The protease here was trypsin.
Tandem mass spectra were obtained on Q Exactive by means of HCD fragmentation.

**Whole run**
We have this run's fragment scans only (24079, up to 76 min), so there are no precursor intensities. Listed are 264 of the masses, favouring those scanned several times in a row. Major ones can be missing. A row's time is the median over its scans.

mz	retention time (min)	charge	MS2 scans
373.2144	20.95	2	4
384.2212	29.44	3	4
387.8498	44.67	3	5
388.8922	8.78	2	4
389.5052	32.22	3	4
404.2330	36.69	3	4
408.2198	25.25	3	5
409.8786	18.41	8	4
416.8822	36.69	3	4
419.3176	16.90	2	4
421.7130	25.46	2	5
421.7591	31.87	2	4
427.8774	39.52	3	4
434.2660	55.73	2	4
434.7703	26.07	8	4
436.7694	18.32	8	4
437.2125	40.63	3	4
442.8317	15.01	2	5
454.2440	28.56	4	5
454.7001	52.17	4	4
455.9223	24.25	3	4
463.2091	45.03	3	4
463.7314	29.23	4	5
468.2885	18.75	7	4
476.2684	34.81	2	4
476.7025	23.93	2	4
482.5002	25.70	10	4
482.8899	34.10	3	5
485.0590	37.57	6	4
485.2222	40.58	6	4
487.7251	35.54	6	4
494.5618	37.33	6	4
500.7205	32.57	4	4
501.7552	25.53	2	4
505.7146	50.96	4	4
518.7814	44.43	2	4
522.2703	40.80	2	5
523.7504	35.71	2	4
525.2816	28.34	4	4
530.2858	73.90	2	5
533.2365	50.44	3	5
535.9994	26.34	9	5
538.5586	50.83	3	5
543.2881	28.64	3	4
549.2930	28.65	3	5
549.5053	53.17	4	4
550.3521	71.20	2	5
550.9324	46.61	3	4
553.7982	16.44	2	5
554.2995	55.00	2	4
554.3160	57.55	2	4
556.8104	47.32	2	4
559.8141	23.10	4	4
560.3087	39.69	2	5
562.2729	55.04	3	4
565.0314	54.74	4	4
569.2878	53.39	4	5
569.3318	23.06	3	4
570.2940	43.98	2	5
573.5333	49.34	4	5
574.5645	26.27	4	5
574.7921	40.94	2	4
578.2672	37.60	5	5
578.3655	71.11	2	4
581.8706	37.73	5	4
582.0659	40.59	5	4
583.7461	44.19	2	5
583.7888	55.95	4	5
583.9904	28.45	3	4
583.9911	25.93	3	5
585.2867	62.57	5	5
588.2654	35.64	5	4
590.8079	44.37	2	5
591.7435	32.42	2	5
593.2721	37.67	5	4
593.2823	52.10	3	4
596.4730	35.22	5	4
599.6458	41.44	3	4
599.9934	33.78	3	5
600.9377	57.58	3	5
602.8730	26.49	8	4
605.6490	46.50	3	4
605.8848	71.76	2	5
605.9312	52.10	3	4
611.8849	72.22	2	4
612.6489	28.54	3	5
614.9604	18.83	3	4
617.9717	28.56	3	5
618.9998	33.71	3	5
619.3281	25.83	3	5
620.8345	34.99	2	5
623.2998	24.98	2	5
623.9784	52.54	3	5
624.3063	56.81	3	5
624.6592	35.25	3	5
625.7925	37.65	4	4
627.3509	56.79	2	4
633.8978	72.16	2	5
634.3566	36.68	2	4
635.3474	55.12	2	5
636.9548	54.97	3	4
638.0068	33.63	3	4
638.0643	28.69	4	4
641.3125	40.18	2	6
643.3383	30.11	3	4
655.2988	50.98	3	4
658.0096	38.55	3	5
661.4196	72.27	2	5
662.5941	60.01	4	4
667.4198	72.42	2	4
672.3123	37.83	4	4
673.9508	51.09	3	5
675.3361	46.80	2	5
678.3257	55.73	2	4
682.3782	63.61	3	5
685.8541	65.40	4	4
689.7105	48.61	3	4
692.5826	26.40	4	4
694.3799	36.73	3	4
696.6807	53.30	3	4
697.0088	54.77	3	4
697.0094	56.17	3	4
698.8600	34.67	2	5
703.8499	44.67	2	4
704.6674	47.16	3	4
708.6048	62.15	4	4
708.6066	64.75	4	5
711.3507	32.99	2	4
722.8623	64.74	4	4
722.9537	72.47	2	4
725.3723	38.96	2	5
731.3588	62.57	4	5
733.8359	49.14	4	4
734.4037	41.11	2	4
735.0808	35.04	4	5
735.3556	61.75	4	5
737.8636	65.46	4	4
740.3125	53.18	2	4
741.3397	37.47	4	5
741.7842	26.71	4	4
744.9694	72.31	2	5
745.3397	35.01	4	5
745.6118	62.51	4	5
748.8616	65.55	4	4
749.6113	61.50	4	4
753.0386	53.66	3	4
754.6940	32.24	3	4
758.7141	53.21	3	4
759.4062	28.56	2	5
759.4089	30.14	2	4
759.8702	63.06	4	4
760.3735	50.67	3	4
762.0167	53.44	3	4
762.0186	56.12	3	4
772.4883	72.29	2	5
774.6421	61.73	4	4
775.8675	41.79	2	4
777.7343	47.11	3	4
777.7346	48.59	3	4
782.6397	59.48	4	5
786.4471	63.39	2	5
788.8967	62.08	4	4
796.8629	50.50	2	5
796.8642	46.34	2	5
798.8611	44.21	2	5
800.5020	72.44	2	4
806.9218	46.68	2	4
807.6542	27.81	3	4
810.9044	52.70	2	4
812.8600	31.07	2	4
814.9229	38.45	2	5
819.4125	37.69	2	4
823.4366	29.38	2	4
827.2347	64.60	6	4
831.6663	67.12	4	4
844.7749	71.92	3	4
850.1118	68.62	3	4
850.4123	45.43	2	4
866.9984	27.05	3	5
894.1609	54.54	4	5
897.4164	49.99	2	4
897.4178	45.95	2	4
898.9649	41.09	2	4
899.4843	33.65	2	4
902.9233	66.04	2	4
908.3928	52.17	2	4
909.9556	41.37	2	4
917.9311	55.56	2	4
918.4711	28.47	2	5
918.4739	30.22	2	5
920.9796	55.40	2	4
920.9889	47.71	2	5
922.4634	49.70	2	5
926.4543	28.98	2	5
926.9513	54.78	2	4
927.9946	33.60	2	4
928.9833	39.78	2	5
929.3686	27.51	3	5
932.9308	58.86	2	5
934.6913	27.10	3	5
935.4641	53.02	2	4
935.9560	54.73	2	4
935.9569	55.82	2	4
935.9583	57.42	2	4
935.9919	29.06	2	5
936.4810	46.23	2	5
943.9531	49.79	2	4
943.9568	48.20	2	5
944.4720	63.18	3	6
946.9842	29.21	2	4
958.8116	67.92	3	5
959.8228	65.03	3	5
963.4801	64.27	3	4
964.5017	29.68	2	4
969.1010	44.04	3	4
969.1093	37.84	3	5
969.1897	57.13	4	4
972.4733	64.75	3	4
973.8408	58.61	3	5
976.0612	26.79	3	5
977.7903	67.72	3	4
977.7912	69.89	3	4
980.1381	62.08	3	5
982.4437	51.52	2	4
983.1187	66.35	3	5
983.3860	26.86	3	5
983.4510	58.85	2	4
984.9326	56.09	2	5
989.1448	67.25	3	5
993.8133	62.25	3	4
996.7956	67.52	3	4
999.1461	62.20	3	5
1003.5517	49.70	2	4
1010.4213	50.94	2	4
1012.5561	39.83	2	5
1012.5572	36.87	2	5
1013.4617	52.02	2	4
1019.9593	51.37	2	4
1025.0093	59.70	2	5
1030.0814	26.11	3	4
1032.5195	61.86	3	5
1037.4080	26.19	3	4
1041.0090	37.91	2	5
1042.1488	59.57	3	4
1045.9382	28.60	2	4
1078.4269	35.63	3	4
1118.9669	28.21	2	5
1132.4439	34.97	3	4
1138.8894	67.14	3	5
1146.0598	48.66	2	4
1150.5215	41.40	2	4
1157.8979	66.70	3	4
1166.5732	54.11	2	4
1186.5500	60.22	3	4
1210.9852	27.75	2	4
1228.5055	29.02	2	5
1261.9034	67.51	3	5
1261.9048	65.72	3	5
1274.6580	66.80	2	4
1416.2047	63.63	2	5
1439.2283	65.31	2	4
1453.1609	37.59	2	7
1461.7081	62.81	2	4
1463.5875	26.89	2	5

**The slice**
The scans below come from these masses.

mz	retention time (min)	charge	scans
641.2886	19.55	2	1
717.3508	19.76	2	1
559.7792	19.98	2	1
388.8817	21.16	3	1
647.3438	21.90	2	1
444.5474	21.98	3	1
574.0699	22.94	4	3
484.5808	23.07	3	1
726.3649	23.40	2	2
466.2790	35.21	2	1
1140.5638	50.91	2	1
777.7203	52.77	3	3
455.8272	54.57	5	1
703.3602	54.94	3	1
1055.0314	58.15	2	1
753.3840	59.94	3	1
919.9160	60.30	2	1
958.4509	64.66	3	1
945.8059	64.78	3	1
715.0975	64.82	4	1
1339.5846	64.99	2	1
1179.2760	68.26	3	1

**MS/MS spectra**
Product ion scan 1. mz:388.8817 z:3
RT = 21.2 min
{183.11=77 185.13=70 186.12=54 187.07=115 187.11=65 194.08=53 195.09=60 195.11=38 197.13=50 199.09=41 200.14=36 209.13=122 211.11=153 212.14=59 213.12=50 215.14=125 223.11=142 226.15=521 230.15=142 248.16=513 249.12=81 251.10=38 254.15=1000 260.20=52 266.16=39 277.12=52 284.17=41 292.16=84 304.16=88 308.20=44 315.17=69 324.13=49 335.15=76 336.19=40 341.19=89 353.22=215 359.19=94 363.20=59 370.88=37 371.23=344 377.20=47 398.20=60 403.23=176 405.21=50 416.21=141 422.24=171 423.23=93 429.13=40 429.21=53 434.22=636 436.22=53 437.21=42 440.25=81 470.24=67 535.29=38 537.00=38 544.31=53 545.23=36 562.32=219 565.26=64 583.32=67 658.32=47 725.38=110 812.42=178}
Assignments: y2 +TK (248.16) | y3 +E (377.20) | y4 +G (434.22) | y5 +K (562.32) | y6 +Y (725.38) | y6^2 (363.20) | y7 +S (812.42) | b2 +(+26.02)-VQ (254.15) | b3 +V (353.22) | b4 +S (440.25) | y2-H2O (230.15) | y3-H2O (359.19) | y4-H2O (416.21) | y5-H2O (544.31) | b3-NH3 (336.19) | b4-H2O (422.24) | b4-NH3 (423.23) | a2 (226.15) | KG internal (186.12) | GE internal (187.07) | VS internal (187.11) | SY-CO internal (223.11) | SY internal (251.10) | YK internal (292.16) | QVS internal (315.17) | SYKG internal (436.22)
Peptide call: (+26.02)-VQVSYKGETK
Conf.: strong, 90%

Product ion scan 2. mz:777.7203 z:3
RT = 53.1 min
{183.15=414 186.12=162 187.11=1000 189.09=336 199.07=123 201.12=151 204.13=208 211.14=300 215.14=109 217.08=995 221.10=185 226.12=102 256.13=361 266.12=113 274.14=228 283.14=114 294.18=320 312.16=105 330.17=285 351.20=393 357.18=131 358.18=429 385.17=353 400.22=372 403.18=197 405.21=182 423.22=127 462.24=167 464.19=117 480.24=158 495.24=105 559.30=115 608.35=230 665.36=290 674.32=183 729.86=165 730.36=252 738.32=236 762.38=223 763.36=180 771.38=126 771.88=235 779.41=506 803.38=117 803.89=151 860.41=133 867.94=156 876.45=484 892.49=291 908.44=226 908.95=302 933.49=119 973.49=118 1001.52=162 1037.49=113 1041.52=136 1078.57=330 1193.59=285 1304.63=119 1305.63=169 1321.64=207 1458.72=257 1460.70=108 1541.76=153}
Assignments: y1 +K(+57.02) (204.13) | y2 +F (351.20) | y3 +E (480.24) | y4 +K (608.35) | y5 +G (665.36) | y6 +N (779.41) | y7 +L (892.49) | y8 +W (1078.57) | y9 +D (1193.59) | y10 +Q (1321.64) | y11 +H (1458.72) | y11^2 (729.86) | y12^2 +M(+15.99) (803.38) | y14^2 +PI (908.44) | b2 +SV (187.11) | b3 +S (274.14) | b4 +E (403.18) | y1-H2O (186.12) | y3-H2O (462.24) | y6-NH3 (762.38) | y10-NH3 (1304.63) | y12-CH4SO (1541.76) | y12-CH4SO^2 (771.38) | y14-CH4SO^2 (876.45) | b3-H2O (256.13) | b4-H2O (385.17) | LP-CO internal (183.15) | SE-CO internal (189.09) | SE-H2O internal (199.07) | LP internal (211.14) | SE internal (217.08) | HQ internal (266.12) | SEL-H2O internal (312.16) | SEL internal (330.17) | PIM(+15.99) internal (358.18) | KEF internal (405.21) | PIM(+15.99)H internal (495.24) | PIM(+15.99)HQD internal (738.32) | y11^2 iso1 (730.36) | y12-CH4SO^2 iso1 (771.88) | y12^2 iso1 (803.89) | y14^2 iso1 (908.95) | y10-NH3 iso1 (1305.63)
Peptide call: SVSELPIM(+15.99)HQDWLNGKEFK(+57.02)
Conf.: moderate, 75%

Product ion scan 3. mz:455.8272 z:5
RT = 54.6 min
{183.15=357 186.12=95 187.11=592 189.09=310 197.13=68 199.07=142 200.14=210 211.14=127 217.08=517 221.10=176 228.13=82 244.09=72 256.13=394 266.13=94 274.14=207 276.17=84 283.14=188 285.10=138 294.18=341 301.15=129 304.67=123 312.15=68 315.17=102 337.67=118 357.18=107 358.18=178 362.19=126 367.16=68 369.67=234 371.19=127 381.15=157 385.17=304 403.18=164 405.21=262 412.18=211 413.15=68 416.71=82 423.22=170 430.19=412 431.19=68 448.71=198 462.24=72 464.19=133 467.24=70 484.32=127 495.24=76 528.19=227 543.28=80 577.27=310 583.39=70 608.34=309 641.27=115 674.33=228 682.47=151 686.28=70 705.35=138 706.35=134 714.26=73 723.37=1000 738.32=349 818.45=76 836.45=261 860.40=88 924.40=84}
Assignments: y2 +FK (294.18) | y3 +E (423.22) | y5 +GK (608.34) | y5^2 (304.67) | y6 +N(+0.98) (723.37) | y6^2 (362.19) | y7 +L (836.45) | b2 +SV (187.11) | b3 +S (274.14) | b4 +E (403.18) | y2-H2O (276.17) | y3-H2O (405.21) | y6-H2O (705.35) | y6-NH3 (706.35) | y7-H2O (818.45) | b3-H2O (256.13) | b4-H2O (385.17) | N(+0.98)GK internal (301.15) | GKE internal (315.17) | PIM(+15.99) internal (358.18) | HQD internal (381.15) | N(+0.98)GKE internal (430.19) | GKEF internal (462.24) | PIM(+15.99)H internal (495.24) | M(+15.99)HQD internal (528.19) | PIM(+15.99)HQD internal (738.32)
Peptide call: SVSELPIM(+15.99)HQDWLN(+0.98)GKEFK
Conf.: moderate, 70%
Competing matches: SVSELPIMHQDW(+15.99)LN(+0.98)GKEFK (very weak, 15%)

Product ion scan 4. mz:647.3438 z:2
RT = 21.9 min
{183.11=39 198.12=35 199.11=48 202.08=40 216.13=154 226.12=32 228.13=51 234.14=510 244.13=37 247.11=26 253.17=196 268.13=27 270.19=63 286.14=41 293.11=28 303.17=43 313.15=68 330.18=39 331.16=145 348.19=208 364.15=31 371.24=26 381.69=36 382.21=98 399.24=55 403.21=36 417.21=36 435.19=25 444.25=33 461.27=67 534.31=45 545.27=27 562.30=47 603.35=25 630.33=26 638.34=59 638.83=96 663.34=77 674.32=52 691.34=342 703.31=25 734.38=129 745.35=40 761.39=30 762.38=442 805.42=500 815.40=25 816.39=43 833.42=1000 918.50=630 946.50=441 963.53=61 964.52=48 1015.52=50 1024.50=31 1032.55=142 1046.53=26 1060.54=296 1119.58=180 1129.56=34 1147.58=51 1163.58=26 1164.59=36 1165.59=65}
Assignments: y2 +SK (234.14) | y3 +N (348.19) | y4 +L (461.27) | y6 +AA (603.35) | y9 +EYE (1024.50) | b2 +LR (270.19) | b3 +E (399.24) | b4 +Y (562.30) | b5 +E (691.34) | b6 +A (762.38) | b6^2 (381.69) | b7 +A (833.42) | b7^2 (417.21) | b8 +L (946.50) | b9 +N (1060.54) | b10 +S (1147.58) | y2-H2O (216.13) | y3-H2O (330.18) | y3-NH3 (331.16) | y4-NH3 (444.25) | y10-NH3 (1163.58) | b2-NH3 (253.17) | b3-NH3 (382.21) | b4-NH3 (545.27) | b5-NH3 (674.32) | b6-NH3 (745.35) | b7-H2O (815.40) | b7-NH3 (816.39) | b10-H2O (1129.56) | a3 (371.24) | a4 (534.31) | a5 (663.34) | a6 (734.38) | a7 (805.42) | a8 (918.50) | a9 (1032.55) | a10 (1119.58) | precursor-H2O^2 (638.34) | precursor-NH3^2 (638.83) | NS internal (202.08) | LN internal (228.13) | EY internal (293.11) | YEA internal (364.15) | YEAA internal (435.19) | y10-NH3 iso1 (1164.59)
Peptide call: LREYEAALNSK
Conf.: very strong, 99%

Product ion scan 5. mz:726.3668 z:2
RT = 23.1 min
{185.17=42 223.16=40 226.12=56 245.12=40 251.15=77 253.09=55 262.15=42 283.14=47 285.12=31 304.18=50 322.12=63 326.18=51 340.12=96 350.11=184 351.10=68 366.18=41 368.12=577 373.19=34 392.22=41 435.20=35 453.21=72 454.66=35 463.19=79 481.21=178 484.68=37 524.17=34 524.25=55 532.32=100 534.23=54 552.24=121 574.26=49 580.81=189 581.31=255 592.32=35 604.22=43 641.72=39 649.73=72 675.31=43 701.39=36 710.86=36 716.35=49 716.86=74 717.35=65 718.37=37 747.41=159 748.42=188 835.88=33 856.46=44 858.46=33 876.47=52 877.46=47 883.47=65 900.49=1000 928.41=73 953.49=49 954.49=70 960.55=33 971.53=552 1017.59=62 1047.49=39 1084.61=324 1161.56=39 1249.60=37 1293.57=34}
Assignments: y8 (900.49) | y9 +A (971.53) | y10 +L (1084.61) | b3 +DN(+0.98)H (368.12) | b4 +L (481.21) | b5 +A (552.24) | y8-NH3 (883.47) | y9-NH3 (954.49) | b3-H2O (350.11) | b3-NH3 (351.10) | b4-H2O (463.19) | b5-H2O (534.23) | b11-NH3^2 (574.26) | a3 (340.12) | a4 (453.21) | a5 (524.25) | HL-CO internal (223.16) | APG internal (226.12) | HL internal (251.15) | N(+0.98)H internal (253.09) | PGQ internal (283.14) | N(+0.98)HL internal (366.18)
Peptide call: DN(+0.98)HLAPGQQTTLR
Conf.: moderate, 80%

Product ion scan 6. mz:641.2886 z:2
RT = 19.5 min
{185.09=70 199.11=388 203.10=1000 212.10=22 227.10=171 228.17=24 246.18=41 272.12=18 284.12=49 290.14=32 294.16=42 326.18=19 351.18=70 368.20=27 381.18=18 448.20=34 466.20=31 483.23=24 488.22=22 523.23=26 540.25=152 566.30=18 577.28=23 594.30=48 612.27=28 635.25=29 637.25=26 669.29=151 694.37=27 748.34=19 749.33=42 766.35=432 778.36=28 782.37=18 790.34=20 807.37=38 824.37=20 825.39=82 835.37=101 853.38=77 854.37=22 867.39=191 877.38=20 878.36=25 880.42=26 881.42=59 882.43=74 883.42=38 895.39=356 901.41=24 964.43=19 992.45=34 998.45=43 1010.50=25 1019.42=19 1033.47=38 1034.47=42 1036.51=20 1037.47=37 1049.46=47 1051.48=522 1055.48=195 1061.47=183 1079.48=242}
Assignments: y2 +PS (203.10) | y3 +S (290.14) | y9 (901.41) | y10 +P (998.45) | y11 +G (1055.48) | b2 +(+26.02)-AE (227.10) | b3 +G (284.12) | b4 +P (381.18) | b6 +GR (594.30) | b8 +GD (766.35) | b9 +E (895.39) | b9^2 (448.20) | b10 +P (992.45) | b11 +S (1079.48) | y2-H2O (185.09) | y3-H2O (272.12) | y11-H2O (1037.47) | b6-NH3 (577.28) | b8-H2O (748.34) | b8-NH3 (749.33) | b9-H2O (877.38) | b9-NH3 (878.36) | b11-H2O (1061.47) | a2 (199.11) | a6 (566.30) | a9 (867.39) | a11 (1051.48) | GPG internal (212.10) | GPGR internal (368.20) | PGRGD internal (483.23)
Peptide call: (+26.02)-AEGPGRGDEPSPS
Conf.: moderate, 75%

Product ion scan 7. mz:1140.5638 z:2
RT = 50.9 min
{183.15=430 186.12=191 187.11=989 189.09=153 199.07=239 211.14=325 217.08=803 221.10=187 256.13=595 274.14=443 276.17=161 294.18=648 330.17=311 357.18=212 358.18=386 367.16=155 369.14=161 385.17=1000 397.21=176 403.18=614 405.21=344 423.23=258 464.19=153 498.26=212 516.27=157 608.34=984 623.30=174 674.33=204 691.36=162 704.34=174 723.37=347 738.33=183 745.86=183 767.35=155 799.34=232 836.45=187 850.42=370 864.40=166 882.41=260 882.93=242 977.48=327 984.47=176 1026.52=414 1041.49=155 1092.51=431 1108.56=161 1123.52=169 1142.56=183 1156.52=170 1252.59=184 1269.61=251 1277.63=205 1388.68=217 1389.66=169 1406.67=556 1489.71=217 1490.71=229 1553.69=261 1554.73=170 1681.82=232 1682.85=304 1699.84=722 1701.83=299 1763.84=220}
Assignments: y2 +FK (294.18) | y3 +E (423.23) | y5 +GK (608.34) | y12 (1554.73) | y14^2 +PI (882.93) | b2 +SV (187.11) | b3 +S (274.14) | b4 +E (403.18) | b5 +L (516.27) | y2-H2O (276.17) | y3-H2O (405.21) | y10-NH3 (1269.61) | y11-NH3 (1406.67) | b3-H2O (256.13) | b4-H2O (385.17) | b5-H2O (498.26) | SEL internal (330.17)
Peptide call: SVSELPIMHQDWLNGKEFK, carrying a sodium ion in place of a proton (+21.982 Da) at an undetermined site
Conf.: weak, 40%

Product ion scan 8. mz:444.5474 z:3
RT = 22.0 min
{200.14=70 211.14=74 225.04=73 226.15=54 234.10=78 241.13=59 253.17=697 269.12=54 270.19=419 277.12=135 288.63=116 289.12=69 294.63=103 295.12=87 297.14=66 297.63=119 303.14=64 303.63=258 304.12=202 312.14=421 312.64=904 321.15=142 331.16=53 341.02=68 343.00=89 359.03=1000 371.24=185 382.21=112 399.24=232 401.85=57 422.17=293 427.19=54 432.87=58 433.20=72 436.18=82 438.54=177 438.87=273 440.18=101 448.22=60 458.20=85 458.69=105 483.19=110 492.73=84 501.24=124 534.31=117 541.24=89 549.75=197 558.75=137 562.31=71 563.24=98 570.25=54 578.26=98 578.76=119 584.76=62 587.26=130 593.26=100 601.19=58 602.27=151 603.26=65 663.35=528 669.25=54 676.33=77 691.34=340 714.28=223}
Assignments: none
Peptide call: unknown

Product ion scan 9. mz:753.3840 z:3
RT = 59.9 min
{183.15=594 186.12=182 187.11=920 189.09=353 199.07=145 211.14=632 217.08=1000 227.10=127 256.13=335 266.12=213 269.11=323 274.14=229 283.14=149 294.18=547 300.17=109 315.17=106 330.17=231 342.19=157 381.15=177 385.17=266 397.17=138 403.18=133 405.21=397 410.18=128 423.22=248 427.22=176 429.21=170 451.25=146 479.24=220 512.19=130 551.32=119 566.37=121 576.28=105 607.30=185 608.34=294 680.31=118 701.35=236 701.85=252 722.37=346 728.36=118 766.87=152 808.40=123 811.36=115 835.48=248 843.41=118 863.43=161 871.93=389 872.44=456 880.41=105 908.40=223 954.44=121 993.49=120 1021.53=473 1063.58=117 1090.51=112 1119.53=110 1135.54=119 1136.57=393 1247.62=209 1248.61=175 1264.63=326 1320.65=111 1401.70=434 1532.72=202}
Assignments: y2 +FK (294.18) | y3 +E (423.22) | y4 +K (551.32) | y5 +G (608.34) | y7 +LN (835.48) | y8 +W (1021.53) | y9 +D (1136.57) | y10 +Q (1264.63) | y11 +H (1401.70) | y11^2 (701.35) | y12 +M (1532.72) | y12^2 (766.87) | y14^2 +PI (871.93) | b2 +SV (187.11) | b3 +S (274.14) | b4 +E (403.18) | y3-H2O (405.21) | y9-NH3 (1119.53) | y10-NH3 (1247.62) | y14-NH3^2 (863.43) | b3-H2O (256.13) | b4-H2O (385.17) | LP-CO internal (183.15) | GK internal (186.12) | SE-CO internal (189.09) | SE-H2O internal (199.07) | LP internal (211.14) | SE internal (217.08) | HQ internal (266.12) | MH internal (269.11) | NGK internal (300.17) | GKE internal (315.17) | SEL internal (330.17) | PIM internal (342.19) | MHQ internal (397.17) | SELP internal (427.22) | NGKE internal (429.21) | PIMH internal (479.24) | MHQD internal (512.19) | PIMHQ internal (607.30) | y11^2 iso1 (701.85) | y14^2 iso1 (872.44)
Peptide call: SVSELPIMHQDWLNGKEFK
Conf.: very strong, 99%

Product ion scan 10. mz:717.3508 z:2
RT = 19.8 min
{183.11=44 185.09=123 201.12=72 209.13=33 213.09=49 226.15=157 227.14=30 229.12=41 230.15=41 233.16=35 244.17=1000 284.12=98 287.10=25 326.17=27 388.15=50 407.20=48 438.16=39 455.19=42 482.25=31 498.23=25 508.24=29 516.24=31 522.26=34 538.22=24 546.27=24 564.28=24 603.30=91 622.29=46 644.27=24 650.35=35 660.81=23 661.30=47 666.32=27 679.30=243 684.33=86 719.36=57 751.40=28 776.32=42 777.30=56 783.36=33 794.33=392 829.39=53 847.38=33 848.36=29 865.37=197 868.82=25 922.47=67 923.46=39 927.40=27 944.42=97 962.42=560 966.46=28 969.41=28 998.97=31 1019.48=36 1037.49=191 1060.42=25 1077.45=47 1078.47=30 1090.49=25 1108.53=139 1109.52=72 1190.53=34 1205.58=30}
Assignments: y2 +PK (244.17) | y4 +YD (522.26) | y5 +K (650.35) | y6 +T (751.40) | y8 +GN (922.47) | y9 +S(+27.99) (1037.49) | y10 +A (1108.53) | y11 +P (1205.58) | y11^2 (603.30) | y12^2 +D (660.81) | b2 +ID (229.12) | b3 +P (326.17) | b11 (1190.53) | y2-H2O (226.15) | y2-NH3 (227.14) | y9-H2O (1019.48) | a2 (201.12) | DPA internal (284.12) | S(+27.99)GN internal (287.10) | S(+27.99)GNT internal (388.15) | KYD internal (407.20) | PAS(+27.99)GN internal (455.19) | TKYD internal (508.24)
Peptide call: IDPAS(+27.99)GNTKYDPK
Conf.: strong, 90%

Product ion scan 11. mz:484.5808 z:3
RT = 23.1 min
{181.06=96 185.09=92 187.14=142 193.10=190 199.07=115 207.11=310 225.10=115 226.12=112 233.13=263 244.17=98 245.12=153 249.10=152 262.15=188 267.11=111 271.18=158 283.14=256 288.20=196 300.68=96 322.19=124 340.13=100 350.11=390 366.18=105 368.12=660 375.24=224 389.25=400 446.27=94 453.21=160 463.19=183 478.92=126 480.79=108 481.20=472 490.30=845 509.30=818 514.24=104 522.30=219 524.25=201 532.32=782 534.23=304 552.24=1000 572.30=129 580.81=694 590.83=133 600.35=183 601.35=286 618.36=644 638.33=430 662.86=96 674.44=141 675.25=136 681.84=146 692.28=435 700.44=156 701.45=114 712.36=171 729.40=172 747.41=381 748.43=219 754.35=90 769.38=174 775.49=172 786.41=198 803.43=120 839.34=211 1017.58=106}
Assignments: y2 +LR (288.20) | y3 +T (389.25) | y4 +T (490.30) | y5 +Q (618.36) | y7 +GQ (803.43) | b3 +DN(+0.98)H (368.12) | b4 +L (481.20) | b5 +A (552.24) | y2-NH3 (271.18) | y5-H2O (600.35) | y5-H2O^2 (300.68) | y6-NH3 (729.40) | y7-NH3 (786.41) | b3-H2O (350.11) | b4-H2O (463.19) | b5-H2O (534.23) | a3 (340.13) | a4 (453.21) | a5 (524.25) | APG internal (226.12) | PGQ internal (283.14) | HLA internal (322.19) | N(+0.98)HL internal (366.18)
Peptide call: DN(+0.98)HLAPGQQTTLR
Conf.: very strong, 98%

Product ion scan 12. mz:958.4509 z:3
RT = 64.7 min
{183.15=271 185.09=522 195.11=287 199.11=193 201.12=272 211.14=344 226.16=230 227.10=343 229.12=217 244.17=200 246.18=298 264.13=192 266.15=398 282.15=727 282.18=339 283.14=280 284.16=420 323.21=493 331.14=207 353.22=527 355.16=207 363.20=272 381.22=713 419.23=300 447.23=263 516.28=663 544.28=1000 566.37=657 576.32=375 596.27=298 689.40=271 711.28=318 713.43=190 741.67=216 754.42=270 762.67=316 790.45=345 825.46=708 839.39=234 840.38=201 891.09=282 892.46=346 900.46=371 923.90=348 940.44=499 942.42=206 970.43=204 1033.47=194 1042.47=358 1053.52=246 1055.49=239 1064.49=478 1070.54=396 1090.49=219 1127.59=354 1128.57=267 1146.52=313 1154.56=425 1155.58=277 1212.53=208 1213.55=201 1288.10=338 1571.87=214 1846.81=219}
Assignments: y2 +VK (246.18) | y5 +GC(+57.02)L (576.32) | y6 +L (689.40) | y7 +T (790.45) | y18 (1846.81) | y18^2 (923.90) | y21^2 +PLA (1064.49) | y26^3 (891.09) | y21-H2O^2 (1055.49) | b2-H2O (185.09) | b3-H2O (282.15)
Peptide call: TTPPSVYPLAPGC(+57.02)GDTTGSSVTLGC(+57.02)LVK, carrying a calcium ion in place of two protons (+37.947 Da) at an undetermined site
Conf.: weak, 40%

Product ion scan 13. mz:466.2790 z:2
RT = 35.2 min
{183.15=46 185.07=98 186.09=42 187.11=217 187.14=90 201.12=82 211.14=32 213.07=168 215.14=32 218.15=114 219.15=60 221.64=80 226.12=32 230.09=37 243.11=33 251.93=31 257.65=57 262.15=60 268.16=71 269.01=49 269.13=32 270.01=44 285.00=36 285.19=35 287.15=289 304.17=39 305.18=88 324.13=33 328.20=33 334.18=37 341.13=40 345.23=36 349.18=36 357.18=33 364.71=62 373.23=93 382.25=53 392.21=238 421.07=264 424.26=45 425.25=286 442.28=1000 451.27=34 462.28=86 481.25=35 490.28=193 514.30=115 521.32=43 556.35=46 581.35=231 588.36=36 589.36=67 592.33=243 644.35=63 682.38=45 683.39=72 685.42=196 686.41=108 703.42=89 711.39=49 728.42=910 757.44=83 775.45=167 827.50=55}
Assignments: y3 +GLR (345.23) | y4 +P (442.28) | y4^2 (221.64) | y6^2 +FR (373.23) | b2 +SV (187.11) | b3 +F (334.18) | b4 +R (490.28) | b6 +PG (644.35) | b7 +L (757.44) | y3-NH3 (328.20) | y4-NH3 (425.25) | y5-NH3 (581.35) | y6-NH3 (728.42) | y6-NH3^2 (364.71) | a4 (462.28) | PGL internal (268.16)
Peptide call: SVFRPGLR
Conf.: very strong, 99%

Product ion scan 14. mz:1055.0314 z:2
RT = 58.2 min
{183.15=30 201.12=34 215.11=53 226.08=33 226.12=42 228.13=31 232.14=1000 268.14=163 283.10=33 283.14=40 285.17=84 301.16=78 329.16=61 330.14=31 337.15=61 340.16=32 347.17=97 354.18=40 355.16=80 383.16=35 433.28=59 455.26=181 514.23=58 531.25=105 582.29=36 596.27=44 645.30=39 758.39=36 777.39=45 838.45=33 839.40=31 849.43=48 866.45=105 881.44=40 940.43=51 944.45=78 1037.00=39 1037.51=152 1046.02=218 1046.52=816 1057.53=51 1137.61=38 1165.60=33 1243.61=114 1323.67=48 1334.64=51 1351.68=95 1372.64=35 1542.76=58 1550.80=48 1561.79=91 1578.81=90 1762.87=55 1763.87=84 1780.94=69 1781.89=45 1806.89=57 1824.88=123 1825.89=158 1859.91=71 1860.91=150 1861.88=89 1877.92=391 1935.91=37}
Assignments: y2 +GR (232.14) | y3 +N(+0.98) (347.17) | y5 +PS (531.25) | y6 +N (645.30) | y7 +I (758.39) | y9 +GE (944.45) | y10 +I (1057.53) | y11 +W (1243.61) | y12 +E (1372.64) | y14 +GL (1542.76) | y17 +PGQ (1824.88) | b2 +QR (285.17) | b8 (866.45) | b10 +WI (1165.60) | b12 +GE (1351.68) | b14 +IN (1578.81) | b16 +PS (1762.87) | b17 +N(+0.98) (1877.92) | y2-NH3 (215.11) | y3-H2O (329.16) | y3-NH3 (330.14) | y5-NH3 (514.23) | y17-H2O (1806.89) | b2-NH3 (268.14) | b8-NH3 (849.43) | b12-NH3 (1334.64) | b14-NH3 (1561.79) | b17-H2O (1859.91) | b17-NH3 (1860.91) | a8 (838.45) | a10 (1137.61) | a12 (1323.67) | a14 (1550.80) | precursor-H2O^2 (1046.02) | precursor-NH3^2 (1046.52) | IN internal (228.13) | PGQ internal (283.14) | PGQG internal (340.16) | PGQGLE internal (582.29) | b16 iso1 (1763.87) | y17 iso1 (1825.89)
Peptide call: QRPGQGLEWIGEINPSN(+0.98)GR
Conf.: very strong, 99%

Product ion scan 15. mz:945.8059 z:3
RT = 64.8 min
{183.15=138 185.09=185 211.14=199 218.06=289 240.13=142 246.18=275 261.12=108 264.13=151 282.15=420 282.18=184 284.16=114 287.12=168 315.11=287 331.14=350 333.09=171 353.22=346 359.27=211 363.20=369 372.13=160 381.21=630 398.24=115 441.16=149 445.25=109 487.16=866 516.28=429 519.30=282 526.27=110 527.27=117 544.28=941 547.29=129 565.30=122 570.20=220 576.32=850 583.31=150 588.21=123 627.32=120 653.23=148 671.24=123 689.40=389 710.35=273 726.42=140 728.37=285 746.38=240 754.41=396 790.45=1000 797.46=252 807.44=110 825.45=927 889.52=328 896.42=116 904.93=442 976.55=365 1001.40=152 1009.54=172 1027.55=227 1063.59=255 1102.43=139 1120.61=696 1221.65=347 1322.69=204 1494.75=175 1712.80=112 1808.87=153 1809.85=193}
Assignments: y2 +VK (246.18) | y3 +L (359.27) | y4 +C(+57.02) (519.30) | y5 +G (576.32) | y6 +L (689.40) | y7 +T (790.45) | y8 +V (889.52) | y9 +S (976.55) | y10 +S (1063.59) | y11 +G (1120.61) | y12 +T (1221.65) | y13 +T (1322.69) | y15 +GD (1494.75) | y18 +PGC(+57.02) (1808.87) | y18^2 (904.93) | b6 (583.31) | b7 +Y (746.38) | b10 +PLA (1027.55) | y14-H2O^2 (710.35) | y18-NH3^2 (896.42) | b2-H2O (185.09) | b3-H2O (282.15) | b6-H2O (565.30) | b7-H2O (728.37) | b10-H2O (1009.54) | PL-CO internal (183.15) | PL internal (211.14) | GC(+57.02) internal (218.06) | YP internal (261.12) | PLA internal (282.18) | PSV internal (284.16) | PGC(+57.02) internal (315.11) | LGC(+57.02) internal (331.14) | C(+57.02)GD internal (333.09) | PGC(+57.02)G internal (372.13) | PPSV internal (381.21) | YPLA internal (445.25) | PGC(+57.02)GD internal (487.16) | PPSVY internal (544.28) | PGC(+57.02)GDT internal (588.21)
Peptide call: TTPPSVYPLAPGC(+57.02)GDTTGSSVTLGC(+57.02)LVK
Conf.: very strong, 99%

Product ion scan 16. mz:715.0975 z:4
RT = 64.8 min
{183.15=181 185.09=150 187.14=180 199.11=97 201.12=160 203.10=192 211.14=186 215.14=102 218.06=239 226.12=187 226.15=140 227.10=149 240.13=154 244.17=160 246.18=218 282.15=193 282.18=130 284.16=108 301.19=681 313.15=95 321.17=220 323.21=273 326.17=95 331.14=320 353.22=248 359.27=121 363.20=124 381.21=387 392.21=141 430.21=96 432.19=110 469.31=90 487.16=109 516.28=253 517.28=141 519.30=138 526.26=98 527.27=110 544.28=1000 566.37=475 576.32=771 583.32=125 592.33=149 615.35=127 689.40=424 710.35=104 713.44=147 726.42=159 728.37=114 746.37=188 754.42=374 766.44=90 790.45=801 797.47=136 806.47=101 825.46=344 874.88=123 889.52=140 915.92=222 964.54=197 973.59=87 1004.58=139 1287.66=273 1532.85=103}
Assignments: y2 +VK (246.18) | y3 +L (359.27) | y4 +C(+57.02) (519.30) | y5 +G (576.32) | y6 +L (689.40) | y7 +T (790.45) | y8 +V (889.52) | y18^2 (915.92) | b2 +TT (203.10) | b7 (746.37) | b2-H2O (185.09) | b3-H2O (282.15) | APG internal (226.12) | PLA internal (282.18) | PSV internal (284.16) | LGC(+57.02) internal (331.14) | PPSV internal (381.21) | GC(+57.02)LV internal (430.21) | TLGC(+57.02) internal (432.19) | PPSVY internal (544.28)
Peptide call: TTPPSVYPLAPGC(+57.02)GDTTGSSVTLGC(+57.02)LVK with a sodium ion in place of a proton (+21.982 Da) (unlocalised)
Conf.: weak, 40%

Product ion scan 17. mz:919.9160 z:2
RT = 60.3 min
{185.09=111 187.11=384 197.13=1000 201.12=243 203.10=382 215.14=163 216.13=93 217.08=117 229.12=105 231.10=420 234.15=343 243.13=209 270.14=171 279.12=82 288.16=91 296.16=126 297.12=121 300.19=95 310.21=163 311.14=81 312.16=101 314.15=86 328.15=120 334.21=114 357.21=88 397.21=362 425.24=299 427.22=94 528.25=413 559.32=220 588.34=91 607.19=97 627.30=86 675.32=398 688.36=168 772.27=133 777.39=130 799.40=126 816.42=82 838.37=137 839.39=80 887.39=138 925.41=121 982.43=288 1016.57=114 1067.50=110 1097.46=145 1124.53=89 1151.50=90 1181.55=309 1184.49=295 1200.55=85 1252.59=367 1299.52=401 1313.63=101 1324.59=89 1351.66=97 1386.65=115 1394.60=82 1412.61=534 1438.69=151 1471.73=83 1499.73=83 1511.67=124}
Assignments: y2 +SK (234.15) | y3 +Y (397.21) | y4 +M (528.25) | y5 +F (675.32) | y6 +Y (838.37) | y7 +S (925.41) | y8 +G (982.43) | y9 +D (1097.46) | y10 +S (1184.49) | y11 +D (1299.52) | y12 +L (1412.61) | y13 +V (1511.67) | b2 +TE (231.10) | b3 +P (328.15) | b4 +V (427.22) | y2-H2O (216.13) | y12-H2O (1394.60) | a2 (203.10) | PV internal (197.13) | LD-CO internal (201.12) | LD internal (229.12) | FM internal (279.12) | PVL internal (310.21) | YF internal (311.14) | PVLD internal (425.24) | PVLDSD internal (627.30)
Peptide call: TEPVLDSDGSYFMYSK
Conf.: very strong, 99%

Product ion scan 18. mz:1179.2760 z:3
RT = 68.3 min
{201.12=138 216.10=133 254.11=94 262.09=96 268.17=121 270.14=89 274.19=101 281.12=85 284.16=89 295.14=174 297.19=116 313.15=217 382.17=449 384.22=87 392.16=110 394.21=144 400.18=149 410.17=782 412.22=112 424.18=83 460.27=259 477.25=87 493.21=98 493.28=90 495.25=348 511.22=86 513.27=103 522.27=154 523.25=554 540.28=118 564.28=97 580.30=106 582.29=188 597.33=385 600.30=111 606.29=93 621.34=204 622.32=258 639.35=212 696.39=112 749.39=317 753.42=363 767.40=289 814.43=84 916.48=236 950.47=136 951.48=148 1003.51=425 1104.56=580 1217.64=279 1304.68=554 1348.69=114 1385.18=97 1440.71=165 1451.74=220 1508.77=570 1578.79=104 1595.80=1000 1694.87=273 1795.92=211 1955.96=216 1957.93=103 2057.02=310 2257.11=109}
Assignments: y2 +VR (274.19) | y3 +W (460.27) | y4 +H (597.33) | y5 +V (696.39) | y6 +G (753.42) | y7 +Y (916.48) | y8 +S (1003.51) | y9 +T (1104.56) | y10 +L (1217.64) | y11 +S (1304.68) | y12 +F (1451.74) | y13 +G (1508.77) | y14 +S (1595.80) | y15 +V (1694.87) | y16 +T (1795.92) | y17 +C(+57.02) (1955.96) | y20 +SIT (2257.11) | y25^2 (1385.18) | b2 +QS (216.10) | b6 (540.28) | b7 +V (639.35) | b8 +Q (767.40) | y4-NH3 (580.30) | y26-NH3^2 (1440.71) | b5-NH3 (410.17) | b6-H2O (522.27) | b6-NH3 (523.25) | b7-H2O (621.34) | b7-NH3 (622.32) | b8-H2O (749.39) | b14-H2O (1348.69) | SL internal (201.12) | TC(+57.02) internal (262.09) | PGL internal (268.17) | QPS-H2O internal (295.14) | QPS internal (313.15) | PSQS internal (400.18) | VQPS internal (412.22) | PSQSLS internal (600.30)
Peptide call: QSGPGLVQPSQSLSITC(+57.02)TVSGFSLTSYGVHWVR
Conf.: strong, 90%

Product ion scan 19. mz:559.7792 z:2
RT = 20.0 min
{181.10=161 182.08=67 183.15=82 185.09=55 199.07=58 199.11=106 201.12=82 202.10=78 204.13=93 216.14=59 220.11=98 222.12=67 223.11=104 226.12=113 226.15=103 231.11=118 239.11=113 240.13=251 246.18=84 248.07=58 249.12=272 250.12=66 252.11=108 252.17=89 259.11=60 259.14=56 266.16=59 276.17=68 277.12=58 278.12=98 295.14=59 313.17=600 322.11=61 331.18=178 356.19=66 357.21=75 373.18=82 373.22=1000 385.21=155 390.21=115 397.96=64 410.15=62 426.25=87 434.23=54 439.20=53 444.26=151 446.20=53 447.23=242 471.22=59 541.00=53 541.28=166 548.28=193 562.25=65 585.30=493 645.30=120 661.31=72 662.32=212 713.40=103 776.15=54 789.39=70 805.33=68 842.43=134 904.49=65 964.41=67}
Assignments: y2 +TR (276.17) | y3 +P (373.22) | y5 +PD (585.30) | y6 +K (713.40) | y7 +E (842.43) | b2 +EF (277.12) | y2-NH3 (259.14) | y3-NH3 (356.19) | y4-NH3 (471.22) | b2-H2O (259.11) | a2 (249.12)
Peptide call: EFEKPDPTR
Conf.: very strong, 99%

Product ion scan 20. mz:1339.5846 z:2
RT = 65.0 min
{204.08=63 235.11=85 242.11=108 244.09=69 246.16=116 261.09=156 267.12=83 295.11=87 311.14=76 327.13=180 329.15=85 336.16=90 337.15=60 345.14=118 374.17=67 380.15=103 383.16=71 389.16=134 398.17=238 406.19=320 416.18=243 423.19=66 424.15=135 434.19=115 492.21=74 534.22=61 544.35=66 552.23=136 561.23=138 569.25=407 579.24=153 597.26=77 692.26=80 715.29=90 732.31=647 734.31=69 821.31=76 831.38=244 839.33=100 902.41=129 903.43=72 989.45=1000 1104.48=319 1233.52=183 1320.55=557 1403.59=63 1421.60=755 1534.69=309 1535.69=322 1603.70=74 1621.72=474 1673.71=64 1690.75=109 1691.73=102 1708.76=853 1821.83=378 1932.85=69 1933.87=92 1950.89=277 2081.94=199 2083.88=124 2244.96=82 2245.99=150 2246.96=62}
Assignments: y2 +AR (246.16) | y3 +C(+57.02) (406.19) | y4 +Y (569.25) | y5 +Y (732.31) | y6 +V (831.38) | y7 +A (902.41) | y8 +S (989.45) | y9 +D (1104.48) | y10 +E (1233.52) | y11 +S (1320.55) | y12 +T (1421.60) | y13 +L (1534.69) | y14 +S (1621.72) | y15 +S (1708.76) | y16 +L (1821.83) | y17 +E (1950.89) | b5 (434.19) | b6 +Y (597.26) | y3-NH3 (389.16) | y4-NH3 (552.23) | y5-NH3 (715.29) | y12-H2O (1403.59) | y14-H2O (1603.70) | y15-H2O (1690.75) | y15-NH3 (1691.73) | b3-H2O (244.09) | b4-H2O (345.14) | b5-H2O (416.18) | b6-H2O (579.24) | b8-H2O (839.33) | AY internal (235.11) | ME internal (261.09) | YM-CO internal (267.12) | YM internal (295.11) | TAY internal (336.16) | MEL internal (374.17) | STAY internal (423.19) | YME internal (424.15) | y13 iso1 (1535.69)
Peptide call: SSSTAYMELSSLTSEDSAVYYC(+57.02)AR
Conf.: very strong, 99%

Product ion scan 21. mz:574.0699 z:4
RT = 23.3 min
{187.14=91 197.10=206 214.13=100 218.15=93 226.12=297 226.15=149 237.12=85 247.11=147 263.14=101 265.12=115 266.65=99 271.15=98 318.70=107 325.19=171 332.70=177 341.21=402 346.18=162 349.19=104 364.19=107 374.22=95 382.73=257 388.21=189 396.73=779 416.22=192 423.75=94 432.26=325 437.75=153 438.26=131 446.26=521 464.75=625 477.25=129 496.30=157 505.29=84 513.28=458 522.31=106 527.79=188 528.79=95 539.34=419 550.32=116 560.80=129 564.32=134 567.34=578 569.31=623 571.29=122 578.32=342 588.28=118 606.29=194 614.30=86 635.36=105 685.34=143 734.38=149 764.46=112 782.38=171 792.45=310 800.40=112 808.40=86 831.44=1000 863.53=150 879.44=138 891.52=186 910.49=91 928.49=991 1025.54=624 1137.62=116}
Assignments: y2 +AK (218.15) | y3 +M (349.19) | y4 +Q (477.25) | y5 +E (606.29) | y6 +K (734.38) | y7 +P (831.44) | y7^2 (416.22) | y8 +P (928.49) | y8^2 (464.75) | y9 +P (1025.54) | y9^2 (513.28) | b2 +GR (214.13) | b4 +PK(+57.02) (496.30) | b5 +A (567.34) | b6^2 +P (332.70) | b7 +Q (792.45) | b7^2 (396.73) | b8 +V (891.52) | b8^2 (446.26) | b9^2 +Y (527.79) | b10^2 +T (578.32) | y5-H2O (588.28) | y8-H2O (910.49) | b2-NH3 (197.10) | b7-NH3^2 (388.21) | b8-NH3^2 (437.75) | b10-H2O (1137.62) | b10-H2O^2 (569.31) | a5 (539.34) | a7 (764.46) | PQ internal (226.12) | PK internal (226.15) | YT-CO internal (237.12) | YT-H2O internal (247.11) | VY internal (263.14) | YT internal (265.12) | PQV internal (325.19) | VYT-H2O internal (346.18) | VYT internal (364.19) | PKEQM internal (614.30) | PKEQMA internal (685.34)
Peptide call: GRPK(+57.02)APQVYTIPPPKEQMAK
Conf.: weak, 55%
Competing matches: (+57.02)-GRPKAPQVYTIPPPKEQMAK (very weak, 20%)

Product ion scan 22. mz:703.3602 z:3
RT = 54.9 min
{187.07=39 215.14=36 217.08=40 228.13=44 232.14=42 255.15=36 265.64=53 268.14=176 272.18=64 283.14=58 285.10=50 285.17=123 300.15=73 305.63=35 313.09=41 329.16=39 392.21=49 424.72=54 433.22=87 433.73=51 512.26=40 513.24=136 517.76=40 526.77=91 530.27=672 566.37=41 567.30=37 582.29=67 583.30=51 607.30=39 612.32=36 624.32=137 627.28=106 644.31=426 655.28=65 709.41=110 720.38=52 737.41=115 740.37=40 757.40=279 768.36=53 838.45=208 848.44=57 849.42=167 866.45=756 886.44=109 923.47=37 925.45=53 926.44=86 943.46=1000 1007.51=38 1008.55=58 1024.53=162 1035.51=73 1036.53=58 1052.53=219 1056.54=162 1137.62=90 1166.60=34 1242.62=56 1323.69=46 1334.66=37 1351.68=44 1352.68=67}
Against scan 14, this peptide measures about 0.99 Da lighter. Shared peaks include scan 14's b2, b8, b12 and y2. Moved by the same mass: that scan's y5 to 530.27, y6 to 644.31, y7 to 757.40, y9 to 943.46, y10 to 1056.54.
Assignments: y2 +GR (232.14) | y4 +SN (433.22) | y5 +P (530.27) | y5^2 (265.64) | y6 +N (644.31) | y7 +I (757.40) | y8 +E (886.44) | y9 +G (943.46) | y10 +I (1056.54) | y11 +W (1242.62) | b2 +QR (285.17) | b5 +PGQ (567.30) | b6 +G (624.32) | b7 +L (737.41) | b8 +E (866.45) | b8^2 (433.73) | b9 +W (1052.53) | b9^2 (526.77) | b10^2 +I (583.30) | b12 +GE (1351.68) | y3-NH3 (329.16) | y5-H2O (512.26) | y5-NH3 (513.24) | y6-NH3 (627.28) | y7-NH3 (740.37) | y9-H2O (925.45) | y9-NH3 (926.44) | b2-NH3 (268.14) | b6-NH3 (607.30) | b7-NH3 (720.38) | b8-H2O (848.44) | b8-NH3 (849.42) | b8-H2O^2 (424.72) | b9-NH3 (1035.51) | b9-H2O^2 (517.76) | b12-NH3 (1334.66) | a7 (709.41) | a8 (838.45) | a9 (1024.53) | a12 (1323.69) | GE internal (187.07) | IN internal (228.13) | PGQ internal (283.14) | GLE internal (300.15) | PGQGLE internal (582.29) | b12 iso1 (1352.68)
Peptide call: QRPGQGLEWIGEINPSNGR
Conf.: very strong, 99%

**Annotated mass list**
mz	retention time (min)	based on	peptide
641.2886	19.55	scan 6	(+26.02)-AEGPGRGDEPSPS (uncertain)
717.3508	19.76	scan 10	IDPAS(+27.99)GNTKYDPK
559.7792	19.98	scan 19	EFEKPDPTR
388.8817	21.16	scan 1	(+26.02)-VQVSYKGETK
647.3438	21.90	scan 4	LREYEAALNSK
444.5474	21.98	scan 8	unlabelled
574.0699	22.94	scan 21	GRPK(+57.02)APQVYTIPPPKEQMAK (uncertain)
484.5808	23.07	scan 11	DN(+0.98)HLAPGQQTTLR
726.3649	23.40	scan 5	DN(+0.98)HLAPGQQTTLR (uncertain)
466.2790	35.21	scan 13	SVFRPGLR
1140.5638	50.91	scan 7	SVSELPIMHQDWLNGKEFK and a sodium ion in place of a proton (+21.982 Da), position not fixed by the fragments (only a guess)
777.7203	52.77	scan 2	SVSELPIM(+15.99)HQDWLNGKEFK(+57.02) (uncertain)
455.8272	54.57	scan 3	SVSELPIM(+15.99)HQDWLN(+0.98)GKEFK (site uncertain)
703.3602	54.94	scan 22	QRPGQGLEWIGEINPSNGR
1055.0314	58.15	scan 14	QRPGQGLEWIGEINPSN(+0.98)GR
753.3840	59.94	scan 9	SVSELPIMHQDWLNGKEFK
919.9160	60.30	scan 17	TEPVLDSDGSYFMYSK
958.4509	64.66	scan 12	TTPPSVYPLAPGC(+57.02)GDTTGSSVTLGC(+57.02)LVK plus a calcium ion in place of two protons (+37.947 Da), site not determined (only a guess)
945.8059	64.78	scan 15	TTPPSVYPLAPGC(+57.02)GDTTGSSVTLGC(+57.02)LVK
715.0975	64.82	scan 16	TTPPSVYPLAPGC(+57.02)GDTTGSSVTLGC(+57.02)LVK with a sodium ion in place of a proton (+21.982 Da) (unlocalised) (only a guess)
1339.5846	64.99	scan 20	SSSTAYMELSSLTSEDSAVYYC(+57.02)AR
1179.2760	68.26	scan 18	QSGPGLVQPSQSLSITC(+57.02)TVSGFSLTSYGVHWVR